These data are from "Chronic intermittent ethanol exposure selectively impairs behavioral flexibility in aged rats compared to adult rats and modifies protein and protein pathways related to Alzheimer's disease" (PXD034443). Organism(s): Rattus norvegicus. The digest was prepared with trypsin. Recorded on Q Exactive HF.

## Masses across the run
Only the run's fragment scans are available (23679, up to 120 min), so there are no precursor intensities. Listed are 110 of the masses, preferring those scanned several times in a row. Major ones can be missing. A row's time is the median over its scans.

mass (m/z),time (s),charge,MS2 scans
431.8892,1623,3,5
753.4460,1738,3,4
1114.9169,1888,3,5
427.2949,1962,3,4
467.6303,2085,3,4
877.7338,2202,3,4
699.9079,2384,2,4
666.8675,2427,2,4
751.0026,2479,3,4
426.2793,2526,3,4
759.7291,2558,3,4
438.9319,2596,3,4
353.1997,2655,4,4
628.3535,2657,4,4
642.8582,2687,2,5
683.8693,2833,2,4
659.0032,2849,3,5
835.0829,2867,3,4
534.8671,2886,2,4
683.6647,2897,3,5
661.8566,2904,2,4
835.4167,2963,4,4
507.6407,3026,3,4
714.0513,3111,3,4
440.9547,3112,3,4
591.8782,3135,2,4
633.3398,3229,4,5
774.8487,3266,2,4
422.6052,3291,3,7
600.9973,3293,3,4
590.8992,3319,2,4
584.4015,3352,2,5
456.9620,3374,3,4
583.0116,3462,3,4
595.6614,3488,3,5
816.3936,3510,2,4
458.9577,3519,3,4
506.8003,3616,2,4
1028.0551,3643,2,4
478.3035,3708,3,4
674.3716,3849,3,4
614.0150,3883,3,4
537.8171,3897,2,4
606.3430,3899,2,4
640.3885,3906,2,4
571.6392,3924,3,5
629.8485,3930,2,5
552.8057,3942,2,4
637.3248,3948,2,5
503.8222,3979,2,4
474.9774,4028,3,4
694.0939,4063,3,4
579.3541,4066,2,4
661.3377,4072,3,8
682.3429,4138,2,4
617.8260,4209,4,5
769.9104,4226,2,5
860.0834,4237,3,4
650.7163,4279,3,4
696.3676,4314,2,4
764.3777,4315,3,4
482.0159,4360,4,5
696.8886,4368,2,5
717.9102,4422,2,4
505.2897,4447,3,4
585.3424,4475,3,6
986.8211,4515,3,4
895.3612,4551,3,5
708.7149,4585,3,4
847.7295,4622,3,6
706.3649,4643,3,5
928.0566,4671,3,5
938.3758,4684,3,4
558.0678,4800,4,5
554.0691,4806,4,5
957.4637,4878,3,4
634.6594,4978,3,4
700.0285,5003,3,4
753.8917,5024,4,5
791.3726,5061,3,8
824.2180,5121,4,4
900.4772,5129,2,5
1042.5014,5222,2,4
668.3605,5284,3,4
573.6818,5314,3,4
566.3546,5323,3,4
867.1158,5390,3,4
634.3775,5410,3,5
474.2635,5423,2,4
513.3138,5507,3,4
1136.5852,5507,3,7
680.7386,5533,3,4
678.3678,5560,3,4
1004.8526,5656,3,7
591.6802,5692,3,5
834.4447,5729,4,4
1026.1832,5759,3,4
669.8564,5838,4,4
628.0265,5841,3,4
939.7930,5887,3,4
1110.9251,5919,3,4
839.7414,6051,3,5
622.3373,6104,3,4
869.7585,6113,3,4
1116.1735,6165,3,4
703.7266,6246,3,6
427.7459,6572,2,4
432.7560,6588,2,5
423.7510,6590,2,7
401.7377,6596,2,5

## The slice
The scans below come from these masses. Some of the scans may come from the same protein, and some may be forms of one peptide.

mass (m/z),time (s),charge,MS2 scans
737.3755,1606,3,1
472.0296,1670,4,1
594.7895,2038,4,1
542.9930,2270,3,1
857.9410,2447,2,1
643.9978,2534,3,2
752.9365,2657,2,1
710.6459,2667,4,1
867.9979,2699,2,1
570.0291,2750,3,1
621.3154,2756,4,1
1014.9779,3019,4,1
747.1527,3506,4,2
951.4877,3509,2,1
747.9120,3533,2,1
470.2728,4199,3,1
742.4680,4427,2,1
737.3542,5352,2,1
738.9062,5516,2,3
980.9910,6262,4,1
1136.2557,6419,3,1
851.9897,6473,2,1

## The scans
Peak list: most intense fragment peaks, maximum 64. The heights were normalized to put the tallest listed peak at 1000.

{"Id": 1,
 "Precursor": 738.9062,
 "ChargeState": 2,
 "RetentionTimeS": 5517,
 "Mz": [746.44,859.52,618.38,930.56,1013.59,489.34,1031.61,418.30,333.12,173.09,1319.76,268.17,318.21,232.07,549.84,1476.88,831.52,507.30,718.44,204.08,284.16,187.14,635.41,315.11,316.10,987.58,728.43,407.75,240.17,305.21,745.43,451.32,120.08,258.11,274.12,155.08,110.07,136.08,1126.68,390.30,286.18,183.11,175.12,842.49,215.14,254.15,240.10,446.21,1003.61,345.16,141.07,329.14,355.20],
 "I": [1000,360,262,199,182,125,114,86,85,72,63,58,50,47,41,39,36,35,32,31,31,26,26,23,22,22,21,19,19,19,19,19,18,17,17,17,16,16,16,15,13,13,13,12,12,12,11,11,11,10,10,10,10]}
Interpreted peaks: nothing assigned
Assignment: unidentified

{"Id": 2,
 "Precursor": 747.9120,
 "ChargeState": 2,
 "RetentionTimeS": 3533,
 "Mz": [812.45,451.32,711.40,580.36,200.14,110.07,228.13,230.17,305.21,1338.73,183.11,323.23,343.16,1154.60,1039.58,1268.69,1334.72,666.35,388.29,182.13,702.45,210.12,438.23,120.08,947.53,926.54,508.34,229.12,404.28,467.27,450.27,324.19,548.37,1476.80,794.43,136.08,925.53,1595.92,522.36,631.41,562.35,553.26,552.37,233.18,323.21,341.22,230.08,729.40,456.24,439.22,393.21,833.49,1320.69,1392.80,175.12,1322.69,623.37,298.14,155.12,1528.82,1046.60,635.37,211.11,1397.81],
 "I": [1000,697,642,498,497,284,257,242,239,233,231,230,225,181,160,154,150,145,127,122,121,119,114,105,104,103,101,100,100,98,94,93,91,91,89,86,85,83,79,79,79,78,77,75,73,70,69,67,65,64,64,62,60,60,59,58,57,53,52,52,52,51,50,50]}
Interpreted peaks:
451.32 y(1)+
580.36 y(2)+
711.40 y(3)+
812.45 y(4)+
925.53 y(5)+
1039.58 y(6)+
1154.60 y(7)+
228.13 b(2)+
341.22 b(3)+
456.24 b(4)+
562.35 y(2)-H2O+
794.43 y(4)-H2O+
210.12 b(2)-H2O+
211.11 b(2)-NH3+
323.21 b(3)-H2O+
324.19 b(3)-NH3+
438.23 b(4)-H2O+
439.22 b(4)-NH3+
553.26 b(5)-NH3+
666.35 b(6)-NH3+
200.14 a(2)+
229.12 internal-LD
230.08 internal-DN
343.16 internal-LDN
305.21 cleaved tag
Assignment: QVLDNLTMEK(tmtpro)
Confidence: 99%
Protein: Keratin, type I cytoskeletal 9 (KRT9, P35527, Homo sapiens) (or a close relative), a common contaminant

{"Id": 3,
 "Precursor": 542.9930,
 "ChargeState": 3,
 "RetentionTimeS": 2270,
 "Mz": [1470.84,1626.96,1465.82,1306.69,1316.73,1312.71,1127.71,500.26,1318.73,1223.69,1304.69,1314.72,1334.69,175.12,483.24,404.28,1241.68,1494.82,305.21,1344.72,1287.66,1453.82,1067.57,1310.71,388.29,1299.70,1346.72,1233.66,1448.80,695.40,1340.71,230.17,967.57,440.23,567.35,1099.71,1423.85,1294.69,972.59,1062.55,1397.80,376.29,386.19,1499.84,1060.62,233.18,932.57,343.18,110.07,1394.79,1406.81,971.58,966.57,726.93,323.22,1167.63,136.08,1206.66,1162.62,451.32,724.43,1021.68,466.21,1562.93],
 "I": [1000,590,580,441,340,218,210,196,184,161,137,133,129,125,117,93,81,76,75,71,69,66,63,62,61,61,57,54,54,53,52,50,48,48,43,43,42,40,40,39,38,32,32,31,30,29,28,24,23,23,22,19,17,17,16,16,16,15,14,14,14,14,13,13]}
Interpreted peaks:
175.12 y(1)+
500.26 y(4)+
932.57 y(5)+
1060.62 y(6)+
1223.69 y(7)+
404.28 b(1)+
567.35 b(2)+
695.40 b(3)+
1127.71 b(4)+
726.93 b(7)++
386.19 y(3)-NH3+
483.24 y(4)-NH3+
1206.66 y(7)-NH3+
376.29 a(1)+
1099.71 a(4)+
1626.96 prec+
136.08 Imm-Y
305.21 cleaved tag
Assignment: (tmtpro)-VYQK(tmtpro)PPMR
Confidence: 99%
Protein: Catenin delta 2 (Ctnnd2, F1M787)

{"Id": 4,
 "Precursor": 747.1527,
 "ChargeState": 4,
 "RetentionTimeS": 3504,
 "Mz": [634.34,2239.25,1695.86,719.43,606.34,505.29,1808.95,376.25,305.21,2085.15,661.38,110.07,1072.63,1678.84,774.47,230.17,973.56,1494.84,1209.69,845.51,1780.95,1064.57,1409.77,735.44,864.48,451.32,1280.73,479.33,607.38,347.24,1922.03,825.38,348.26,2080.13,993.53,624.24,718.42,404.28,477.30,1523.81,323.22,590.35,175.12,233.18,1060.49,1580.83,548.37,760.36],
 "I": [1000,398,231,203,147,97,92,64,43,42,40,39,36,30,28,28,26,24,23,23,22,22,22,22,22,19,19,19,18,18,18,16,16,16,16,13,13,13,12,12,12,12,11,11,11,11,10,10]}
Interpreted peaks: nothing assigned
Assignment: unidentified

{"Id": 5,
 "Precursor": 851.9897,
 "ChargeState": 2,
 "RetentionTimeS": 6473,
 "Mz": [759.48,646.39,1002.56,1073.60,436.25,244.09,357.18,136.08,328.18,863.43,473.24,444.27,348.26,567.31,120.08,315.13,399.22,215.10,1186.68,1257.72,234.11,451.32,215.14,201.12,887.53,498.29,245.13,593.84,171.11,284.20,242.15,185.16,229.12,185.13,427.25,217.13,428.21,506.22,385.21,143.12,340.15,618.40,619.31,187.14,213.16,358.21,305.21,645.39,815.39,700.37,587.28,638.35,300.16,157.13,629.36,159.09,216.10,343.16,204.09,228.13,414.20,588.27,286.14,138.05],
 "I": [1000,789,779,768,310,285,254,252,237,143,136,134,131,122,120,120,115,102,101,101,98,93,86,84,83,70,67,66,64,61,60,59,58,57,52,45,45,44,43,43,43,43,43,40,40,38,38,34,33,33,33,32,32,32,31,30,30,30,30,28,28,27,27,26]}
Interpreted peaks:
234.11 y(2)+
436.25 b(1)+
646.39 b(3)+
759.48 b(4)+
887.53 b(5)+
1002.56 b(6)+
1073.60 b(7)+
1186.68 b(8)+
1257.72 b(9)+
216.10 y(2)-H2O+
618.40 a(3)+
143.12 internal-AV-CO
157.13 internal-AL-CO
171.11 internal-AV
185.13 internal-AL
185.16 internal-VL-CO
187.14 internal-LT-CO
213.16 internal-VL
215.14 internal-LT
242.15 internal-IQ
244.09 internal-QD
284.20 internal-LAV
300.16 internal-DAL
315.13 internal-QDA
357.18 internal-IQD
428.21 internal-IQDA
567.31 internal-PIIQD
638.35 internal-PIIQDA
305.21 cleaved tag
Assignment: (tmtpro)-MPIIQDALAVLTN
Confidence: 99%
Protein: Catenin delta 2 (Ctnnd2, F1M787)

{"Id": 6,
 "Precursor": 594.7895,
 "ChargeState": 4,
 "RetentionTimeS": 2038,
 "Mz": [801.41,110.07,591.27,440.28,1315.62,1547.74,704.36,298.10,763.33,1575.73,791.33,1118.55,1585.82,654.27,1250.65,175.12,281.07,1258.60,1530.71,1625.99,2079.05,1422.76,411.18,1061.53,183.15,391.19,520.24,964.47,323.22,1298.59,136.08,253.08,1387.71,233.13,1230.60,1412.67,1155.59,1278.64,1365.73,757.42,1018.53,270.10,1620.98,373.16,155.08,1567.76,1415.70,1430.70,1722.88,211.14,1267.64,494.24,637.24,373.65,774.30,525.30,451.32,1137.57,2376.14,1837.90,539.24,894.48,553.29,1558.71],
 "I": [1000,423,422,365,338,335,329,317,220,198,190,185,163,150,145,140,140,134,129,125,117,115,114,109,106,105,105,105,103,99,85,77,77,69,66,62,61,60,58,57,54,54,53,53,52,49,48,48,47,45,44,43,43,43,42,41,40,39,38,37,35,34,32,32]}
Interpreted peaks:
175.12 y(1)+
391.19 y(3)+
520.24 y(4)+
591.27 y(5)+
704.36 y(6)+
801.41 y(7)+
964.47 y(8)+
1061.53 y(9)+
1118.55 y(10)+
1258.60 b(7)+
1315.62 b(8)+
1412.67 b(9)+
1575.73 b(10)+
1298.59 b(8)-NH3+
1558.71 b(10)-NH3+
1230.60 a(7)+
1547.74 a(10)+
2376.14 prec+
155.08 internal-GP
183.15 internal-PL-CO
211.14 internal-PL
494.24 internal-HLQD
110.07 Imm-H
136.08 Imm-Y
Assignment: (tmtpro)-C(cam)HLQDHYGPYPLAESER
Confidence: 99%
Protein: Connector enhancer of kinase suppressor of ras 2 (Cnksr2, Q9Z1T4)

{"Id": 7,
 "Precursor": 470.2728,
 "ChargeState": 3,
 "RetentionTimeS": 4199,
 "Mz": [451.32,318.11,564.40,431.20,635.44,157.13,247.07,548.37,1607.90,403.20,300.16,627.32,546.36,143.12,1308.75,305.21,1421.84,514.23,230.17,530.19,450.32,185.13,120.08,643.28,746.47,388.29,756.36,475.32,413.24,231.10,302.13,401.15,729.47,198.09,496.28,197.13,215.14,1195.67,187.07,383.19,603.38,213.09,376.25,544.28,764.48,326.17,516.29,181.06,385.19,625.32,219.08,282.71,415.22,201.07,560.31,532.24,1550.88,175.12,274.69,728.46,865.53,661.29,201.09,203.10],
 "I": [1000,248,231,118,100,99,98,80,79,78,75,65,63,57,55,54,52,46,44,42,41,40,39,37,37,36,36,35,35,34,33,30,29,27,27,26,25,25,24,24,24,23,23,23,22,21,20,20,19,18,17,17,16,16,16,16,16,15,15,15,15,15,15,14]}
Interpreted peaks:
451.32 y(1)+
564.40 y(2)+
282.71 y(2)++
635.44 y(3)+
764.48 y(4)+
865.53 y(5)+
546.36 y(7)++
247.07 b(2)+
318.11 b(3)+
431.20 b(4)+
544.28 b(5)+
746.47 y(4)-H2O+
627.32 b(6)-H2O+
756.36 b(7)-H2O+
219.08 a(2)+
403.20 a(4)+
516.29 a(5)+
157.13 internal-AI-CO
185.13 internal-AI
187.07 internal-DA
197.13 internal-LT-H2O
201.09 internal-EA
203.10 internal-TE-CO
213.09 internal-TE-H2O
215.14 internal-LT
231.10 internal-TE
300.16 internal-DAI
302.13 internal-TEA
413.24 internal-DAIL
415.22 internal-LTEA
305.21 cleaved tag
Assignment: MDAILTEAIK(tmtpro)
Confidence: 99%
Protein: Heterochromatin protein 1-binding protein 3 (Hp1bp3, Q6P747)

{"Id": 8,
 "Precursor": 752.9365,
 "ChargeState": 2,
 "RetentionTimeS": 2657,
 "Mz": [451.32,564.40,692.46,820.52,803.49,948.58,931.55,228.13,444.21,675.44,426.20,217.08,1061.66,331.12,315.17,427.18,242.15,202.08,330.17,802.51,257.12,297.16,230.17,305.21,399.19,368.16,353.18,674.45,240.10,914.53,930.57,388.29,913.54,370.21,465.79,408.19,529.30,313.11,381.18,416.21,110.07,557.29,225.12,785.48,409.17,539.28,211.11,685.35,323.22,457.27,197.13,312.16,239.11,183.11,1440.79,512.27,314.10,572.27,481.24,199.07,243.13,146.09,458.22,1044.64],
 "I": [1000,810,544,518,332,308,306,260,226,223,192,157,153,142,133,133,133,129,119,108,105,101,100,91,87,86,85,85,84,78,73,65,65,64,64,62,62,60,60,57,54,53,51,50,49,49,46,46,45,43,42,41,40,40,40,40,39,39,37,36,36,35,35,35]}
Interpreted peaks:
451.32 y(1)+
564.40 y(2)+
692.46 y(3)+
820.52 y(4)+
948.58 y(5)+
1061.66 y(6)+
228.13 b(2)+
315.17 b(3)+
444.21 b(4)+
557.29 b(5)+
685.35 b(6)+
674.45 y(3)-H2O+
675.44 y(3)-NH3+
802.51 y(4)-H2O+
803.49 y(4)-NH3+
931.55 y(5)-NH3+
1044.64 y(6)-NH3+
211.11 b(2)-NH3+
297.16 b(3)-H2O+
426.20 b(4)-H2O+
427.18 b(4)-NH3+
539.28 b(5)-H2O+
416.21 a(4)+
529.30 a(5)+
199.07 internal-SE-H2O
202.08 internal-NS
217.08 internal-SE
225.12 internal-EL-H2O
242.15 internal-LQ
243.13 internal-EL
257.12 internal-QQ
312.16 internal-SEL-H2O
313.11 internal-NSE-H2O
330.17 internal-SEL
331.12 internal-NSE
370.21 internal-LQQ
458.22 internal-SELQ
305.21 cleaved tag
Assignment: LNSELQQQLK(tmtpro)
Confidence: 99%
Protein: Similar to RalBP1 associated Eps domain containing protein 2 (RalBP1-interacting protein 2) (Predicted) (Reps2, A6K2P2)

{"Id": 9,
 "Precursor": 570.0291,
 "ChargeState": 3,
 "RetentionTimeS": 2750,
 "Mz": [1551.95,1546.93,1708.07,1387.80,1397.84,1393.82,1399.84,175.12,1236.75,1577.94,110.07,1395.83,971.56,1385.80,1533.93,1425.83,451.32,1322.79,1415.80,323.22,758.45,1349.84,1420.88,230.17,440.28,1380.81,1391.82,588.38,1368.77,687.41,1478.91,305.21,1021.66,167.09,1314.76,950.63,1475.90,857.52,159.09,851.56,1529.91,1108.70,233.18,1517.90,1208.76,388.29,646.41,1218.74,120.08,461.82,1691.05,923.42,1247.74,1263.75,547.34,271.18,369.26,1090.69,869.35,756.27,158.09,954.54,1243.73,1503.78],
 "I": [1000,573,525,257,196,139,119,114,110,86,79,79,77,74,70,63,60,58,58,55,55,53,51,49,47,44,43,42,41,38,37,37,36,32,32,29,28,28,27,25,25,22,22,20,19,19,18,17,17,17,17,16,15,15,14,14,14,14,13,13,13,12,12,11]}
Interpreted peaks:
175.12 y(1)+
687.41 y(6)+
758.45 y(7)+
857.52 y(8)+
971.56 y(9)+
369.26 b(1)++
851.56 b(2)+
950.63 b(3)+
1021.66 b(4)+
1108.70 b(5)+
1236.75 b(6)+
1349.84 b(7)+
1420.88 b(8)+
158.09 y(1)-NH3+
271.18 y(2)-NH3+
954.54 y(9)-NH3+
1090.69 b(5)-H2O+
1218.74 b(6)-H2O+
1208.76 a(6)+
1708.07 prec+
305.21 cleaved tag
Assignment: (tmtpro)-K(tmtpro)NVASQLAIR
Confidence: 90%
Protein: Large ribosomal subunit protein mL45 (Mrpl45, A0A8I5ZTB9)

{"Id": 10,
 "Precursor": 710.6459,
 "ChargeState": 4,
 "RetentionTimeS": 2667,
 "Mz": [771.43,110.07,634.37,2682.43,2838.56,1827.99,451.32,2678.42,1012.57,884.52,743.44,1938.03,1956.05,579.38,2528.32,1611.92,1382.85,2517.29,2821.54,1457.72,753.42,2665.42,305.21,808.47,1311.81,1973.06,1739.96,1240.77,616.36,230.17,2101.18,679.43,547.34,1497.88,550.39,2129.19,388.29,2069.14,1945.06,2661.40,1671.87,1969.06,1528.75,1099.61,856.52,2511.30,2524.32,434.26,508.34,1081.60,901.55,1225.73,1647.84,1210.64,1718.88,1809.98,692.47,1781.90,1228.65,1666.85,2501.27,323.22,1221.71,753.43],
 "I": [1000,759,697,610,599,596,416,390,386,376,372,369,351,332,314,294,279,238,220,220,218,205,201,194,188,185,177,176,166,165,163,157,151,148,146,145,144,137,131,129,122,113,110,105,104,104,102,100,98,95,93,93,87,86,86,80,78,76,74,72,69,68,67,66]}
Interpreted peaks:
451.32 y(1)+
550.39 y(2)+
679.43 y(3)+
808.47 y(4)+
1240.77 y(5)+
1311.81 y(6)+
1382.85 y(7)+
1497.88 y(8)+
1611.92 y(9)+
1827.99 y(11)+
1956.05 y(12)+
2069.14 y(13)+
434.26 b(1)+
547.34 b(2)+
634.37 b(3)+
771.43 b(4)+
884.52 b(5)+
1012.57 b(6)+
1099.61 b(7)+
1228.65 b(8)+
1457.72 b(10)+
1528.75 b(11)+
1809.98 y(11)-H2O+
1938.03 y(12)-H2O+
616.36 b(3)-H2O+
753.42 b(4)-H2O+
1081.60 b(7)-H2O+
1210.64 b(8)-H2O+
743.44 a(4)+
856.52 a(5)+
110.07 Imm-H
305.21 cleaved tag
Assignment: (tmtpro)-ELSHLQSENDAAK(tmtpro)EEVK(tmtpro)
Confidence: 99%
Protein: Kinesin heavy chain isoform 5A (Kif5a, Q6QLM7)

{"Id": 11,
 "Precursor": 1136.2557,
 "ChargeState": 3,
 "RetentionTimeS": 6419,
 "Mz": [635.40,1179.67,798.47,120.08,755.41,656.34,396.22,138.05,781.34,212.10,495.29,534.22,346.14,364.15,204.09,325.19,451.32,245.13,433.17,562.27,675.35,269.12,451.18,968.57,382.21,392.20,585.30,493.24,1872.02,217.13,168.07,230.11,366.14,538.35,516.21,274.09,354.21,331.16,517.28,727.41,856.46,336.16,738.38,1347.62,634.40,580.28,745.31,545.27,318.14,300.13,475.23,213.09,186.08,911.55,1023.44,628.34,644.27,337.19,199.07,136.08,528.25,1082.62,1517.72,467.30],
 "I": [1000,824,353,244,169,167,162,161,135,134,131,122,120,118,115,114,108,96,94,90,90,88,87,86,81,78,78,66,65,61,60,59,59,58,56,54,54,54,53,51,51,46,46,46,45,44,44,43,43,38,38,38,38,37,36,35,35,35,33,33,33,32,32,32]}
Interpreted peaks:
451.32 y(1)+
538.35 y(2)+
635.40 y(3)+
798.47 y(4)+
911.55 y(5)+
968.57 y(6)+
1082.62 y(7)+
1179.67 y(8)+
1872.02 y(14)+
364.15 b(3)+
451.18 b(4)+
781.34 b(7)+
199.07 b(2)-H2O+
346.14 b(3)-H2O+
433.17 b(4)-H2O+
534.22 b(5)-H2O+
1023.44 b(9)-H2O+
1347.62 b(12)-H2O+
1517.72 b(14)-H2O+
336.16 a(3)+
212.10 internal-PN
217.13 internal-PF-CO
230.11 internal-TQ
245.13 internal-PF
269.12 internal-PNG
325.19 internal-PNL
331.16 internal-TQT
382.21 internal-IPNG
392.20 internal-PFF
396.22 internal-PNLA
493.24 internal-PFFT
495.29 internal-PNLAV
545.27 internal-PNGLY
580.28 internal-PFFTS
585.30 internal-PYPNL
656.34 internal-PYPNLA
120.08 Imm-F
136.08 Imm-Y
Assignment: (ac)-SSFSTQTPYPNLAVPFFTSIPNGLYPSK(tmtpro)
Confidence: 90%
Protein: Galectin-5 (Lgals5, P47967)

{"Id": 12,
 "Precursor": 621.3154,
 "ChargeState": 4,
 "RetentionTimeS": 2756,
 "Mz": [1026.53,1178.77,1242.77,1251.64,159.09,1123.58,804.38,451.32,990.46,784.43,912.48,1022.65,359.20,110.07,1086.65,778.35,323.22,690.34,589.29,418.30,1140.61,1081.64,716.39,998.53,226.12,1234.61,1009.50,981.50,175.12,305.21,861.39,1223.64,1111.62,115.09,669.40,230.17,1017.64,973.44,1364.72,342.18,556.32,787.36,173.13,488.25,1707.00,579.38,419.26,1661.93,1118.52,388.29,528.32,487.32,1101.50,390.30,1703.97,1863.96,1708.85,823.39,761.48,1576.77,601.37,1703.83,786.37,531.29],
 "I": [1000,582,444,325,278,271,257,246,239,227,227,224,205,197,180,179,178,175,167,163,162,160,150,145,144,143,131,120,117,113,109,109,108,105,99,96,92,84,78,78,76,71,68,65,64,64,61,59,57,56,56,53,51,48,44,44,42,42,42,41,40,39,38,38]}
Interpreted peaks:
175.12 y(1)+
359.20 y(3)+
488.25 y(4)+
589.29 y(5)+
690.34 y(6)+
804.38 y(7)+
990.46 y(8)+
1118.52 y(9)+
419.26 b(1)+
556.32 b(2)+
669.40 b(3)+
784.43 b(4)+
912.48 b(5)+
1026.53 b(6)+
1123.58 b(7)+
1251.64 b(8)+
1364.72 b(9)+
342.18 y(3)-NH3+
786.37 y(7)-H2O+
787.36 y(7)-NH3+
973.44 y(8)-NH3+
1101.50 y(9)-NH3+
1009.50 b(6)-NH3+
1234.61 b(8)-NH3+
528.32 a(2)+
998.53 a(6)+
1223.64 a(8)+
226.12 internal-PQ
110.07 Imm-H
159.09 Imm-W
305.21 cleaved tag
Assignment: (tmtpro)-NHLDQNPQLQWNTTEPSR
Confidence: 99%
Protein: Gamma-aminobutyric acid type B receptor subunit 2 (Gabbr2, O88871)

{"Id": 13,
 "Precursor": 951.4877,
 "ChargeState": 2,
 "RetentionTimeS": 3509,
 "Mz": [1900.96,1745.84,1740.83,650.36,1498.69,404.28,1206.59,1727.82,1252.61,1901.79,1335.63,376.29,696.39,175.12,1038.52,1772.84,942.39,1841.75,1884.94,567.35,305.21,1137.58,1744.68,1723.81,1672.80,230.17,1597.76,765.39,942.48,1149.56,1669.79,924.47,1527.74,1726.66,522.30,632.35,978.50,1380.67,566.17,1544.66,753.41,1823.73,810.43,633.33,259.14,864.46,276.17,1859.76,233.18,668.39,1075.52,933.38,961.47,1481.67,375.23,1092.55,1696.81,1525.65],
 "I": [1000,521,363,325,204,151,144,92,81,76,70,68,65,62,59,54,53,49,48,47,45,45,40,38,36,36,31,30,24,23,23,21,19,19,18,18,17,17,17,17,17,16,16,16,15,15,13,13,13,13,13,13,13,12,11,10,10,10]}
Interpreted peaks:
175.12 y(1)+
276.17 y(2)+
375.23 y(3)+
522.30 y(4)+
650.36 y(5)+
765.39 y(6)+
864.46 y(7)+
978.50 y(8)+
1092.55 y(9)+
1149.56 y(10)+
1206.59 y(11)+
1335.63 y(12)+
1498.69 y(13)+
404.28 b(1)+
567.35 b(2)+
696.39 b(3)+
753.41 b(4)+
810.43 b(5)+
924.47 b(6)+
1038.52 b(7)+
1137.58 b(8)+
1252.61 b(9)+
1380.67 b(10)+
1527.74 b(11)+
259.14 y(2)-NH3+
632.35 y(5)-H2O+
633.33 y(5)-NH3+
961.47 y(8)-NH3+
1075.52 y(9)-NH3+
1481.67 y(13)-NH3+
376.29 a(1)+
668.39 a(3)+
942.48 prec-H2O++
305.21 cleaved tag
Assignment: (tmtpro)-VYEGGNNVDQFVTR
Confidence: 99%
Protein: N-terminal EF-hand calcium-binding protein 2 (Necab2, F1LQY6)

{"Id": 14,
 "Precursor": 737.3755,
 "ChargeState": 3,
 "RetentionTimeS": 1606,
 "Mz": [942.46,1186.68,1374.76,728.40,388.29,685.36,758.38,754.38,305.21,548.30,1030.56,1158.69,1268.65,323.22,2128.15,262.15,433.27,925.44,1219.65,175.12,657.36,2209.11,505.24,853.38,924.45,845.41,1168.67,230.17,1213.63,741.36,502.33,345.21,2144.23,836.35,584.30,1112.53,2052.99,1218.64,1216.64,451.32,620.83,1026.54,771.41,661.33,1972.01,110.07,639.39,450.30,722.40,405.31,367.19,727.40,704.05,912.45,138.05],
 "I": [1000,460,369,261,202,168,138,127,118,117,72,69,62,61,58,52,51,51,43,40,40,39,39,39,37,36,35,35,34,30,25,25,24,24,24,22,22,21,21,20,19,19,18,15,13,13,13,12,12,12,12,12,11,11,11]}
Interpreted peaks:
175.12 y(1)+
262.15 y(2)+
505.24 y(4)+
661.33 y(6)+
758.38 y(7)+
845.41 y(8)+
942.46 y(9)+
1374.76 y(10)+
433.27 b(1)+
548.30 b(2)+
685.36 b(3)+
836.35 b(4)+
1268.65 b(5)+
741.36 y(7)-NH3+
924.45 y(9)-H2O+
925.44 y(9)-NH3+
754.38 y(11)-H2O++
657.36 a(3)+
584.30 internal-C(triox)K(tmtpro)
110.07 Imm-H
305.21 cleaved tag
Assignment: (tmtpro)-QDHC(triox)K(tmtpro)PSPGVNESR
Confidence: 90%
Protein: N-terminal EF-hand calcium-binding protein 2 (Necab2, F1LQY6)

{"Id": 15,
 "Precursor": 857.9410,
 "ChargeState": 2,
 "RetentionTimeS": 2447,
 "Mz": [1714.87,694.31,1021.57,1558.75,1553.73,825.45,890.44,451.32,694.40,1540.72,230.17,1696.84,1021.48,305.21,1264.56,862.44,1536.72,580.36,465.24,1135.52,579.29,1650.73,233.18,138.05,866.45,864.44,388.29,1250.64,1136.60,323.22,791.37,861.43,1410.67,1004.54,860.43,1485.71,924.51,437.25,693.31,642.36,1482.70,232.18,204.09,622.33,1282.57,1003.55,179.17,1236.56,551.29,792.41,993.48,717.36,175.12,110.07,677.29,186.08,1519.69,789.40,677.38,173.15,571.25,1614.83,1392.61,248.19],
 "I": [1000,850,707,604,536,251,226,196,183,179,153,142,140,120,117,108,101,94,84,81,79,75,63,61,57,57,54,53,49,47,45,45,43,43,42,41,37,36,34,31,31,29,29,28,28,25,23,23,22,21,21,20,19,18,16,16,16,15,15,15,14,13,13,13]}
Interpreted peaks:
451.32 y(1)+
580.36 y(2)+
694.40 y(3)+
825.45 y(4)+
924.51 y(5)+
1021.57 y(6)+
1136.60 y(7)+
1250.64 y(8)+
465.24 b(1)+
579.29 b(2)+
694.31 b(3)+
791.37 b(4)+
890.44 b(5)+
1021.48 b(6)+
1135.52 b(7)+
1264.56 b(8)+
677.38 y(3)-NH3+
1003.55 y(6)-H2O+
1004.54 y(6)-NH3+
677.29 b(3)-NH3+
437.25 a(1)+
551.29 a(2)+
862.44 a(5)+
993.48 a(6)+
1236.56 a(8)+
1714.87 prec+
571.25 internal-PVMNE
305.21 cleaved tag
Assignment: (tmtpro)-C(cam)NDPVMNEK(tmtpro)
Confidence: 99%
Protein: Connector enhancer of kinase suppressor of ras 2 (Cnksr2, Q9Z1T4)

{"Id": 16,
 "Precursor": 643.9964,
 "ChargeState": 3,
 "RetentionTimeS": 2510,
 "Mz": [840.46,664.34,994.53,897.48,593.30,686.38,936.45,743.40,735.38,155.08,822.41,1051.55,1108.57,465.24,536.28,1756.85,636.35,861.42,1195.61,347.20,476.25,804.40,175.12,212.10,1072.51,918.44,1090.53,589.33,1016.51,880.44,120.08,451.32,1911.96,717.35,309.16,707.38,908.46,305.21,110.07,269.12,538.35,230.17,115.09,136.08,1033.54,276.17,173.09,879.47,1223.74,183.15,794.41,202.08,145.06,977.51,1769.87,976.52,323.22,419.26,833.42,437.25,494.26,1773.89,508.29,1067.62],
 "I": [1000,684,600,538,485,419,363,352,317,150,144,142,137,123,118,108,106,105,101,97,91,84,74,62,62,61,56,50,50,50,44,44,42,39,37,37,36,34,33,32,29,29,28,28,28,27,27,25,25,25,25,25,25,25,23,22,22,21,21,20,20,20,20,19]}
Interpreted peaks:
175.12 y(1)+
276.17 y(2)+
347.20 y(3)+
476.25 y(4)+
589.33 y(5)+
686.38 y(6)+
743.40 y(7)+
840.46 y(8)+
897.48 y(9)+
994.53 y(10)+
1051.55 y(11)+
1108.57 y(12)+
1195.61 y(13)+
465.24 b(1)+
536.28 b(2)+
593.30 b(3)+
664.34 b(4)+
735.38 b(5)+
822.41 b(6)+
936.45 b(8)+
1090.53 b(10)+
879.47 y(9)-H2O+
976.52 y(10)-H2O+
977.51 y(10)-NH3+
1033.54 y(11)-H2O+
804.40 b(6)-H2O+
861.42 b(7)-H2O+
918.44 b(8)-H2O+
1072.51 b(10)-H2O+
437.25 a(1)+
508.29 a(2)+
636.35 a(4)+
707.38 a(5)+
794.41 a(6)+
908.46 a(8)+
145.06 internal-SG
155.08 internal-GP
173.09 internal-AT
202.08 internal-SGG
212.10 internal-GGP
269.12 internal-GGPG
309.16 internal-GPGP
494.26 internal-PGPLE
305.21 cleaved tag
Assignment: (tmtpro)-C(cam)AGAASGGPGPGPLEATR
Confidence: 99%
Protein: Similar to RalBP1 associated Eps domain containing protein 2 (RalBP1-interacting protein 2) (Predicted) (Reps2, A6K2P2)

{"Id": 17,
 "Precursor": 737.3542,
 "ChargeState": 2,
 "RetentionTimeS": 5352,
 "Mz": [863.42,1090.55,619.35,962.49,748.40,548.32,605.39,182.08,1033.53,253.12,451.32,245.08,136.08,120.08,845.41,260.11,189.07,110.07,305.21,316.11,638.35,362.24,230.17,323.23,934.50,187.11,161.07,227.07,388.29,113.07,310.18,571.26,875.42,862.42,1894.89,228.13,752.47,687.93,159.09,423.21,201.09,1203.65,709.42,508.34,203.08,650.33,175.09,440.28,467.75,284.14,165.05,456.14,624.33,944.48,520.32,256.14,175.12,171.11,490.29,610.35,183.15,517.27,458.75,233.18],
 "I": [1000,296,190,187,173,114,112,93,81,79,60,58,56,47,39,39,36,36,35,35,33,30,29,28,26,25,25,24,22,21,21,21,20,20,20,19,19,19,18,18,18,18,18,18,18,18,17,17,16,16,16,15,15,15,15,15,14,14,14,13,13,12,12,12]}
Interpreted peaks:
182.08 y(1)+
253.12 y(2)+
362.24 b(1)+
548.32 b(2)+
619.35 b(3)+
748.40 b(4)+
863.42 b(5)+
962.49 b(6)+
1033.53 b(7)+
1090.55 b(8)+
845.41 b(5)-H2O+
944.48 b(6)-H2O+
520.32 a(2)+
934.50 a(6)+
161.07 internal-GM-CO
171.11 internal-VA
175.09 internal-MA-CO
189.07 internal-GM
201.09 internal-AE
203.08 internal-MA
227.07 internal-ED-H2O
228.13 internal-VAG
245.08 internal-ED
260.11 internal-AGM
316.11 internal-AED
136.08 Imm-Y
159.09 Imm-W
305.21 cleaved tag
Assignment: (tmtpro)-GWAEDVAGMAY
Confidence: 99%
Protein: Catenin delta 2 (Ctnnd2, F1M787)

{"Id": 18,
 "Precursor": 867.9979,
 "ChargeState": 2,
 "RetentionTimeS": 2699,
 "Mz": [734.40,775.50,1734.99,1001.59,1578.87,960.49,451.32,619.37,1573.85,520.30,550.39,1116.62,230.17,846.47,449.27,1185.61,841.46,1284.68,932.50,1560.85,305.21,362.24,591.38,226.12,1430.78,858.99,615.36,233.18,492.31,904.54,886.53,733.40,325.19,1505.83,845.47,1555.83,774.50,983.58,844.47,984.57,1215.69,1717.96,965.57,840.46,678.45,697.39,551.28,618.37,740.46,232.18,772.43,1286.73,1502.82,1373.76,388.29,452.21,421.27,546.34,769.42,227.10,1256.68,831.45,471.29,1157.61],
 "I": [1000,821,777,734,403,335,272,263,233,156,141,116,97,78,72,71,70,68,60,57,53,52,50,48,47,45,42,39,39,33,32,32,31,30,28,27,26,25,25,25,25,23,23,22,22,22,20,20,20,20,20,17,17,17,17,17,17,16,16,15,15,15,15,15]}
Interpreted peaks:
451.32 y(1)+
550.39 y(2)+
678.45 y(3)+
775.50 y(4)+
904.54 y(5)+
1001.59 y(6)+
1116.62 y(7)+
1215.69 y(8)+
1286.73 y(9)+
1373.76 y(10)+
362.24 b(1)+
449.27 b(2)+
520.30 b(3)+
619.37 b(4)+
734.40 b(5)+
831.45 b(6)+
960.49 b(7)+
1185.61 b(9)+
1284.68 b(10)+
886.53 y(5)-H2O+
983.58 y(6)-H2O+
984.57 y(6)-NH3+
421.27 a(2)+
492.31 a(3)+
591.38 a(4)+
932.50 a(7)+
1157.61 a(9)+
1256.68 a(10)+
858.99 prec-H2O++
1734.99 prec+
226.12 internal-PQ
227.10 internal-PE
325.19 internal-PQV
452.21 internal-PEPQ
551.28 internal-PEPQV
305.21 cleaved tag
Assignment: (tmtpro)-GSAVDPEPQVK(tmtpro)
Confidence: 99%
Protein: Heterochromatin protein 1-binding protein 3 (Hp1bp3, Q6P747)

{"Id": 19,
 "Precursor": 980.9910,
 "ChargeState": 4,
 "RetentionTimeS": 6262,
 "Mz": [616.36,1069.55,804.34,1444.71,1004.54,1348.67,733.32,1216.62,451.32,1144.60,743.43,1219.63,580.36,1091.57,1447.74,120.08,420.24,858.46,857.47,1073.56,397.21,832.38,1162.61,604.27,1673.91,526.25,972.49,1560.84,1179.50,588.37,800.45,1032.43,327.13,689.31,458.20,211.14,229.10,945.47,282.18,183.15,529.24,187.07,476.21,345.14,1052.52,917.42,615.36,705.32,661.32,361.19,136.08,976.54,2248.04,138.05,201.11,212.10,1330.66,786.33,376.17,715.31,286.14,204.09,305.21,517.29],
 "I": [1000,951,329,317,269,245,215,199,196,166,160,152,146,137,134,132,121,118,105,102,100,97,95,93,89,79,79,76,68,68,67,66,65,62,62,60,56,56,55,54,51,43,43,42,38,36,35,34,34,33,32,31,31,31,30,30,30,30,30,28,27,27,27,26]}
Interpreted peaks:
451.32 y(1)+
580.36 y(2)+
743.43 y(3)+
858.46 y(4)+
972.49 y(5)+
1069.55 y(6)+
1216.62 y(7)+
1444.71 y(9)+
2248.04 y(16)+
420.24 b(1)+
517.29 b(2)+
616.36 b(3)+
800.45 b(5)+
857.47 b(6)+
1004.54 b(7)+
1091.57 b(8)+
1162.61 b(9)+
1219.63 b(10)+
1348.67 b(11)+
1447.74 b(12)+
1673.91 b(14)+
1052.52 y(6)-NH3+
917.42 y(12)-H2O++
1073.56 b(8)-H2O+
1144.60 b(9)-H2O+
1330.66 b(11)-H2O+
588.37 a(3)+
976.54 a(7)+
183.15 internal-IP-CO
187.07 internal-GE
201.11 internal-PM-CO
211.14 internal-IP
212.10 internal-PN
229.10 internal-PM
282.18 internal-PLA
286.14 internal-GEV
327.13 internal-PND
345.14 internal-SAGE
376.17 internal-PMF
397.21 internal-PLAD
476.21 internal-PSGFS
526.25 internal-PLADE
689.31 internal-PLADEY
120.08 Imm-F
136.08 Imm-Y
305.21 cleaved tag
Assignment: (tmtpro)-DPVPSGFSAGEVLIPLADEYDPMFPNDYEK(tmtpro)
Confidence: 99%
Protein: Splicing factor 45 (Rbm17, Q6AY02)

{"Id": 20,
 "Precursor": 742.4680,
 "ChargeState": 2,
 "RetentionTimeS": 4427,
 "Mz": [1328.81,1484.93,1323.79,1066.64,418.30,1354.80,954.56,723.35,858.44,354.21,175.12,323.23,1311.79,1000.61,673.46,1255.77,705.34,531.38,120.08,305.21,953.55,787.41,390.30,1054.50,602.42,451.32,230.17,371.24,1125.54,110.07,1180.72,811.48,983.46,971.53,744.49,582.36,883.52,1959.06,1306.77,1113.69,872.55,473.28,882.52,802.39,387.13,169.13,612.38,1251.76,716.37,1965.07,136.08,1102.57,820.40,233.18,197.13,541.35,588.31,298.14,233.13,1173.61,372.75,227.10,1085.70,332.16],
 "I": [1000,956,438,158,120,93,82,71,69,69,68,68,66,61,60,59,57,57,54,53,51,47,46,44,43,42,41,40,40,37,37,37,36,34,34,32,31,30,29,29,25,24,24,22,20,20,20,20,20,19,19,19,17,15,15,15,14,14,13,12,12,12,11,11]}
Interpreted peaks:
175.12 y(1)+
371.24 y(3)+
541.35 y(5)+
612.38 y(6)+
811.48 y(8)+
882.52 y(9)+
953.55 y(10)+
1066.64 y(11)+
418.30 b(1)+
531.38 b(2)+
602.42 b(3)+
673.46 b(4)+
744.49 b(5)+
872.55 b(6)+
1000.61 b(8)+
1113.69 b(9)+
354.21 y(3)-NH3+
390.30 a(1)+
1085.70 a(9)+
305.21 cleaved tag
Assignment: (tmtpro)-LIAAAQAGLPVR
Confidence: 99%
Protein: Similar to RalBP1 associated Eps domain containing protein 2 (RalBP1-interacting protein 2) (Predicted) (Reps2, A6K2P2)

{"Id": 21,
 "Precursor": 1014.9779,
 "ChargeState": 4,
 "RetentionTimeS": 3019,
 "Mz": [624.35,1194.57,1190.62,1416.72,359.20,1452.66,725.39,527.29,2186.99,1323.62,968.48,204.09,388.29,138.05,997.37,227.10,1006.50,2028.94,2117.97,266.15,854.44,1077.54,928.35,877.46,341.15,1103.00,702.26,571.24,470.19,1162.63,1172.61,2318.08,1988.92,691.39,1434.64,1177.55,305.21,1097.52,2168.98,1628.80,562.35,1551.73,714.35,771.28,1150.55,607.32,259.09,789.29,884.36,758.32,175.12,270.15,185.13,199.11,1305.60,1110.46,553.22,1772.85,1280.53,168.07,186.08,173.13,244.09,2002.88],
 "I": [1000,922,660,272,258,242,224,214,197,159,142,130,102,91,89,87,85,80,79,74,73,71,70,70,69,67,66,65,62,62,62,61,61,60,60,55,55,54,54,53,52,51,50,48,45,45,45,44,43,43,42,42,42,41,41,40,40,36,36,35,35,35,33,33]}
Interpreted peaks:
175.12 y(1)+
359.20 y(3)+
527.29 y(5)+
624.35 y(6)+
725.39 y(7)+
854.44 y(8)+
968.48 y(9)+
1097.52 y(10)+
1194.57 y(11)+
1323.62 y(12)+
1452.66 y(13)+
1551.73 y(14)+
185.13 b(2)+
758.32 b(7)+
1190.62 b(8)+
1416.72 b(10)+
1628.80 b(12)+
1772.85 b(14)+
1988.92 b(16)+
2117.97 b(17)+
1103.00 b(18)++
2318.08 b(19)+
607.32 y(6)-NH3+
1177.55 y(11)-NH3+
1305.60 y(12)-H2O+
1434.64 y(13)-H2O+
1172.61 b(8)-H2O+
2186.99 b(18)-H2O+
1150.55 b(19)-H2O++
1162.63 a(8)+
2028.94 prec++
199.11 internal-TP
227.10 internal-PE
244.09 internal-EN
259.09 internal-EE
266.15 internal-PPA
341.15 internal-PEN
470.19 internal-EPEN
562.35 internal-EK(tmtpro)
571.24 internal-PENET
691.39 internal-EEK(tmtpro)
305.21 cleaved tag
Assignment: LAEGEEEK(tmtpro)PEPDGSSEESISTVEEPENETPPAPSR
Confidence: 99%
Protein: Heterochromatin protein 1-binding protein 3 (Hp1bp3, Q6P747)

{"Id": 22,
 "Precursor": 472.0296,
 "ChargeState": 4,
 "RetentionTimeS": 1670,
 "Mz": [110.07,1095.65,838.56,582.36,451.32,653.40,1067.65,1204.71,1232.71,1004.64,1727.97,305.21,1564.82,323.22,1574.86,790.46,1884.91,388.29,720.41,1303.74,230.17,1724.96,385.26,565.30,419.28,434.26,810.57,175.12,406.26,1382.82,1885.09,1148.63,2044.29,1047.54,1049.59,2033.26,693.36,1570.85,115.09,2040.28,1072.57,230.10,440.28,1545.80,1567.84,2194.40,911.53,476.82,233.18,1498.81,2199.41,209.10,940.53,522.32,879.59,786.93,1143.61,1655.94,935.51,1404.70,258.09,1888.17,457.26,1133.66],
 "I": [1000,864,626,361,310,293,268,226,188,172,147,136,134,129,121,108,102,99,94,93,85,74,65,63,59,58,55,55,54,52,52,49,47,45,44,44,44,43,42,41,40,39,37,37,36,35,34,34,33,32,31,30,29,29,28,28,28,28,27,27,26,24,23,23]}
Interpreted peaks:
451.32 y(1)+
582.36 y(2)+
653.40 y(3)+
790.46 y(4)+
1047.54 y(6)+
406.26 b(1)+
838.56 b(2)+
1095.65 b(4)+
1232.71 b(5)+
1303.74 b(6)+
810.57 a(2)+
1067.65 a(4)+
1204.71 a(5)+
1885.09 prec+
209.10 internal-HA
230.10 internal-PC(cam)-CO
258.09 internal-PC(cam)
110.07 Imm-H
305.21 cleaved tag
Assignment: (tmtpro)-TK(tmtpro)PC(cam)HAMK(tmtpro)
Confidence: 99%
Protein: F-box protein 38 (Fbxo38, D3ZIK8)

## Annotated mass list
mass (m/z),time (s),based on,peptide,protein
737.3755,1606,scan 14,(tmtpro)-QDHC(triox)K(tmtpro)PSPGVNESR,Necab2
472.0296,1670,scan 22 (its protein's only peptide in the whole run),(tmtpro)-TK(tmtpro)PC(cam)HAMK(tmtpro),Fbxo38 (rests on one peptide)
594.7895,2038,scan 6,(tmtpro)-C(cam)HLQDHYGPYPLAESER,Cnksr2
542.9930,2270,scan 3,(tmtpro)-VYQK(tmtpro)PPMR,Ctnnd2
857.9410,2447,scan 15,(tmtpro)-C(cam)NDPVMNEK(tmtpro),Cnksr2
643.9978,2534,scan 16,(tmtpro)-C(cam)AGAASGGPGPGPLEATR,Reps2
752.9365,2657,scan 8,LNSELQQQLK(tmtpro),Reps2
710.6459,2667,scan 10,(tmtpro)-ELSHLQSENDAAK(tmtpro)EEVK(tmtpro),Kif5a
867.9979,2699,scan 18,(tmtpro)-GSAVDPEPQVK(tmtpro),Hp1bp3
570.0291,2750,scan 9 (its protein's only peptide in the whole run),(tmtpro)-K(tmtpro)NVASQLAIR,Mrpl45 (rests on one peptide)
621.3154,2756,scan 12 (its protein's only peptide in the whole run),(tmtpro)-NHLDQNPQLQWNTTEPSR,Gabbr2 (rests on one peptide)
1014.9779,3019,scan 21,LAEGEEEK(tmtpro)PEPDGSSEESISTVEEPENETPPAPSR,Hp1bp3
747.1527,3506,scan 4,unknown,-
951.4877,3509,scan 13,(tmtpro)-VYEGGNNVDQFVTR,Necab2
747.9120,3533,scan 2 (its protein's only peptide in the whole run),QVLDNLTMEK(tmtpro),"KRT9 of Homo sapiens (or a close relative), a contaminant (rests on one peptide)"
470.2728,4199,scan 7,MDAILTEAIK(tmtpro),Hp1bp3
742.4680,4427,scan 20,(tmtpro)-LIAAAQAGLPVR,Reps2
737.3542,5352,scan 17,(tmtpro)-GWAEDVAGMAY,Ctnnd2
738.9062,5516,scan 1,unknown,-
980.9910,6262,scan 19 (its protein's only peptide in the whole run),(tmtpro)-DPVPSGFSAGEVLIPLADEYDPMFPNDYEK(tmtpro),Rbm17 (rests on one peptide)
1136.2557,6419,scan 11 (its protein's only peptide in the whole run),(ac)-SSFSTQTPYPNLAVPFFTSIPNGLYPSK(tmtpro),Lgals5 (rests on one peptide)
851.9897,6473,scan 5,(tmtpro)-MPIIQDALAVLTN,Ctnnd2

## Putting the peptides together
- Scans 3, 5 and 17: 3 peptides of Catenin delta 2 (Ctnnd2, F1M787). These scans cover residues 425-432, 669-681 and 877-887 of its 1247 residues.
- Scans 6 and 15: 2 peptides of Connector enhancer of kinase suppressor of ras 2 (Cnksr2, Q9Z1T4). These scans cover residues 815-831 and 941-949 of its 1032 residues.
- Scans 7, 18 and 21: 3 peptides of Heterochromatin protein 1-binding protein 3 (Hp1bp3, Q6P747). These scans cover residues 57-91, 161-170 and 246-256 of its 553 residues.
- Scans 8, 16 and 20: 3 peptides of Similar to RalBP1 associated Eps domain containing protein 2 (RalBP1-interacting protein 2) (Predicted) (Reps2, A6K2P2). These scans cover residues 32-49, 102-113 and 618-627 of its 649 residues.
- Scans 13 and 14: 2 peptides of N-terminal EF-hand calcium-binding protein 2 (Necab2, F1LQY6). These scans cover residues 157-170 and 203-216 of its 389 residues.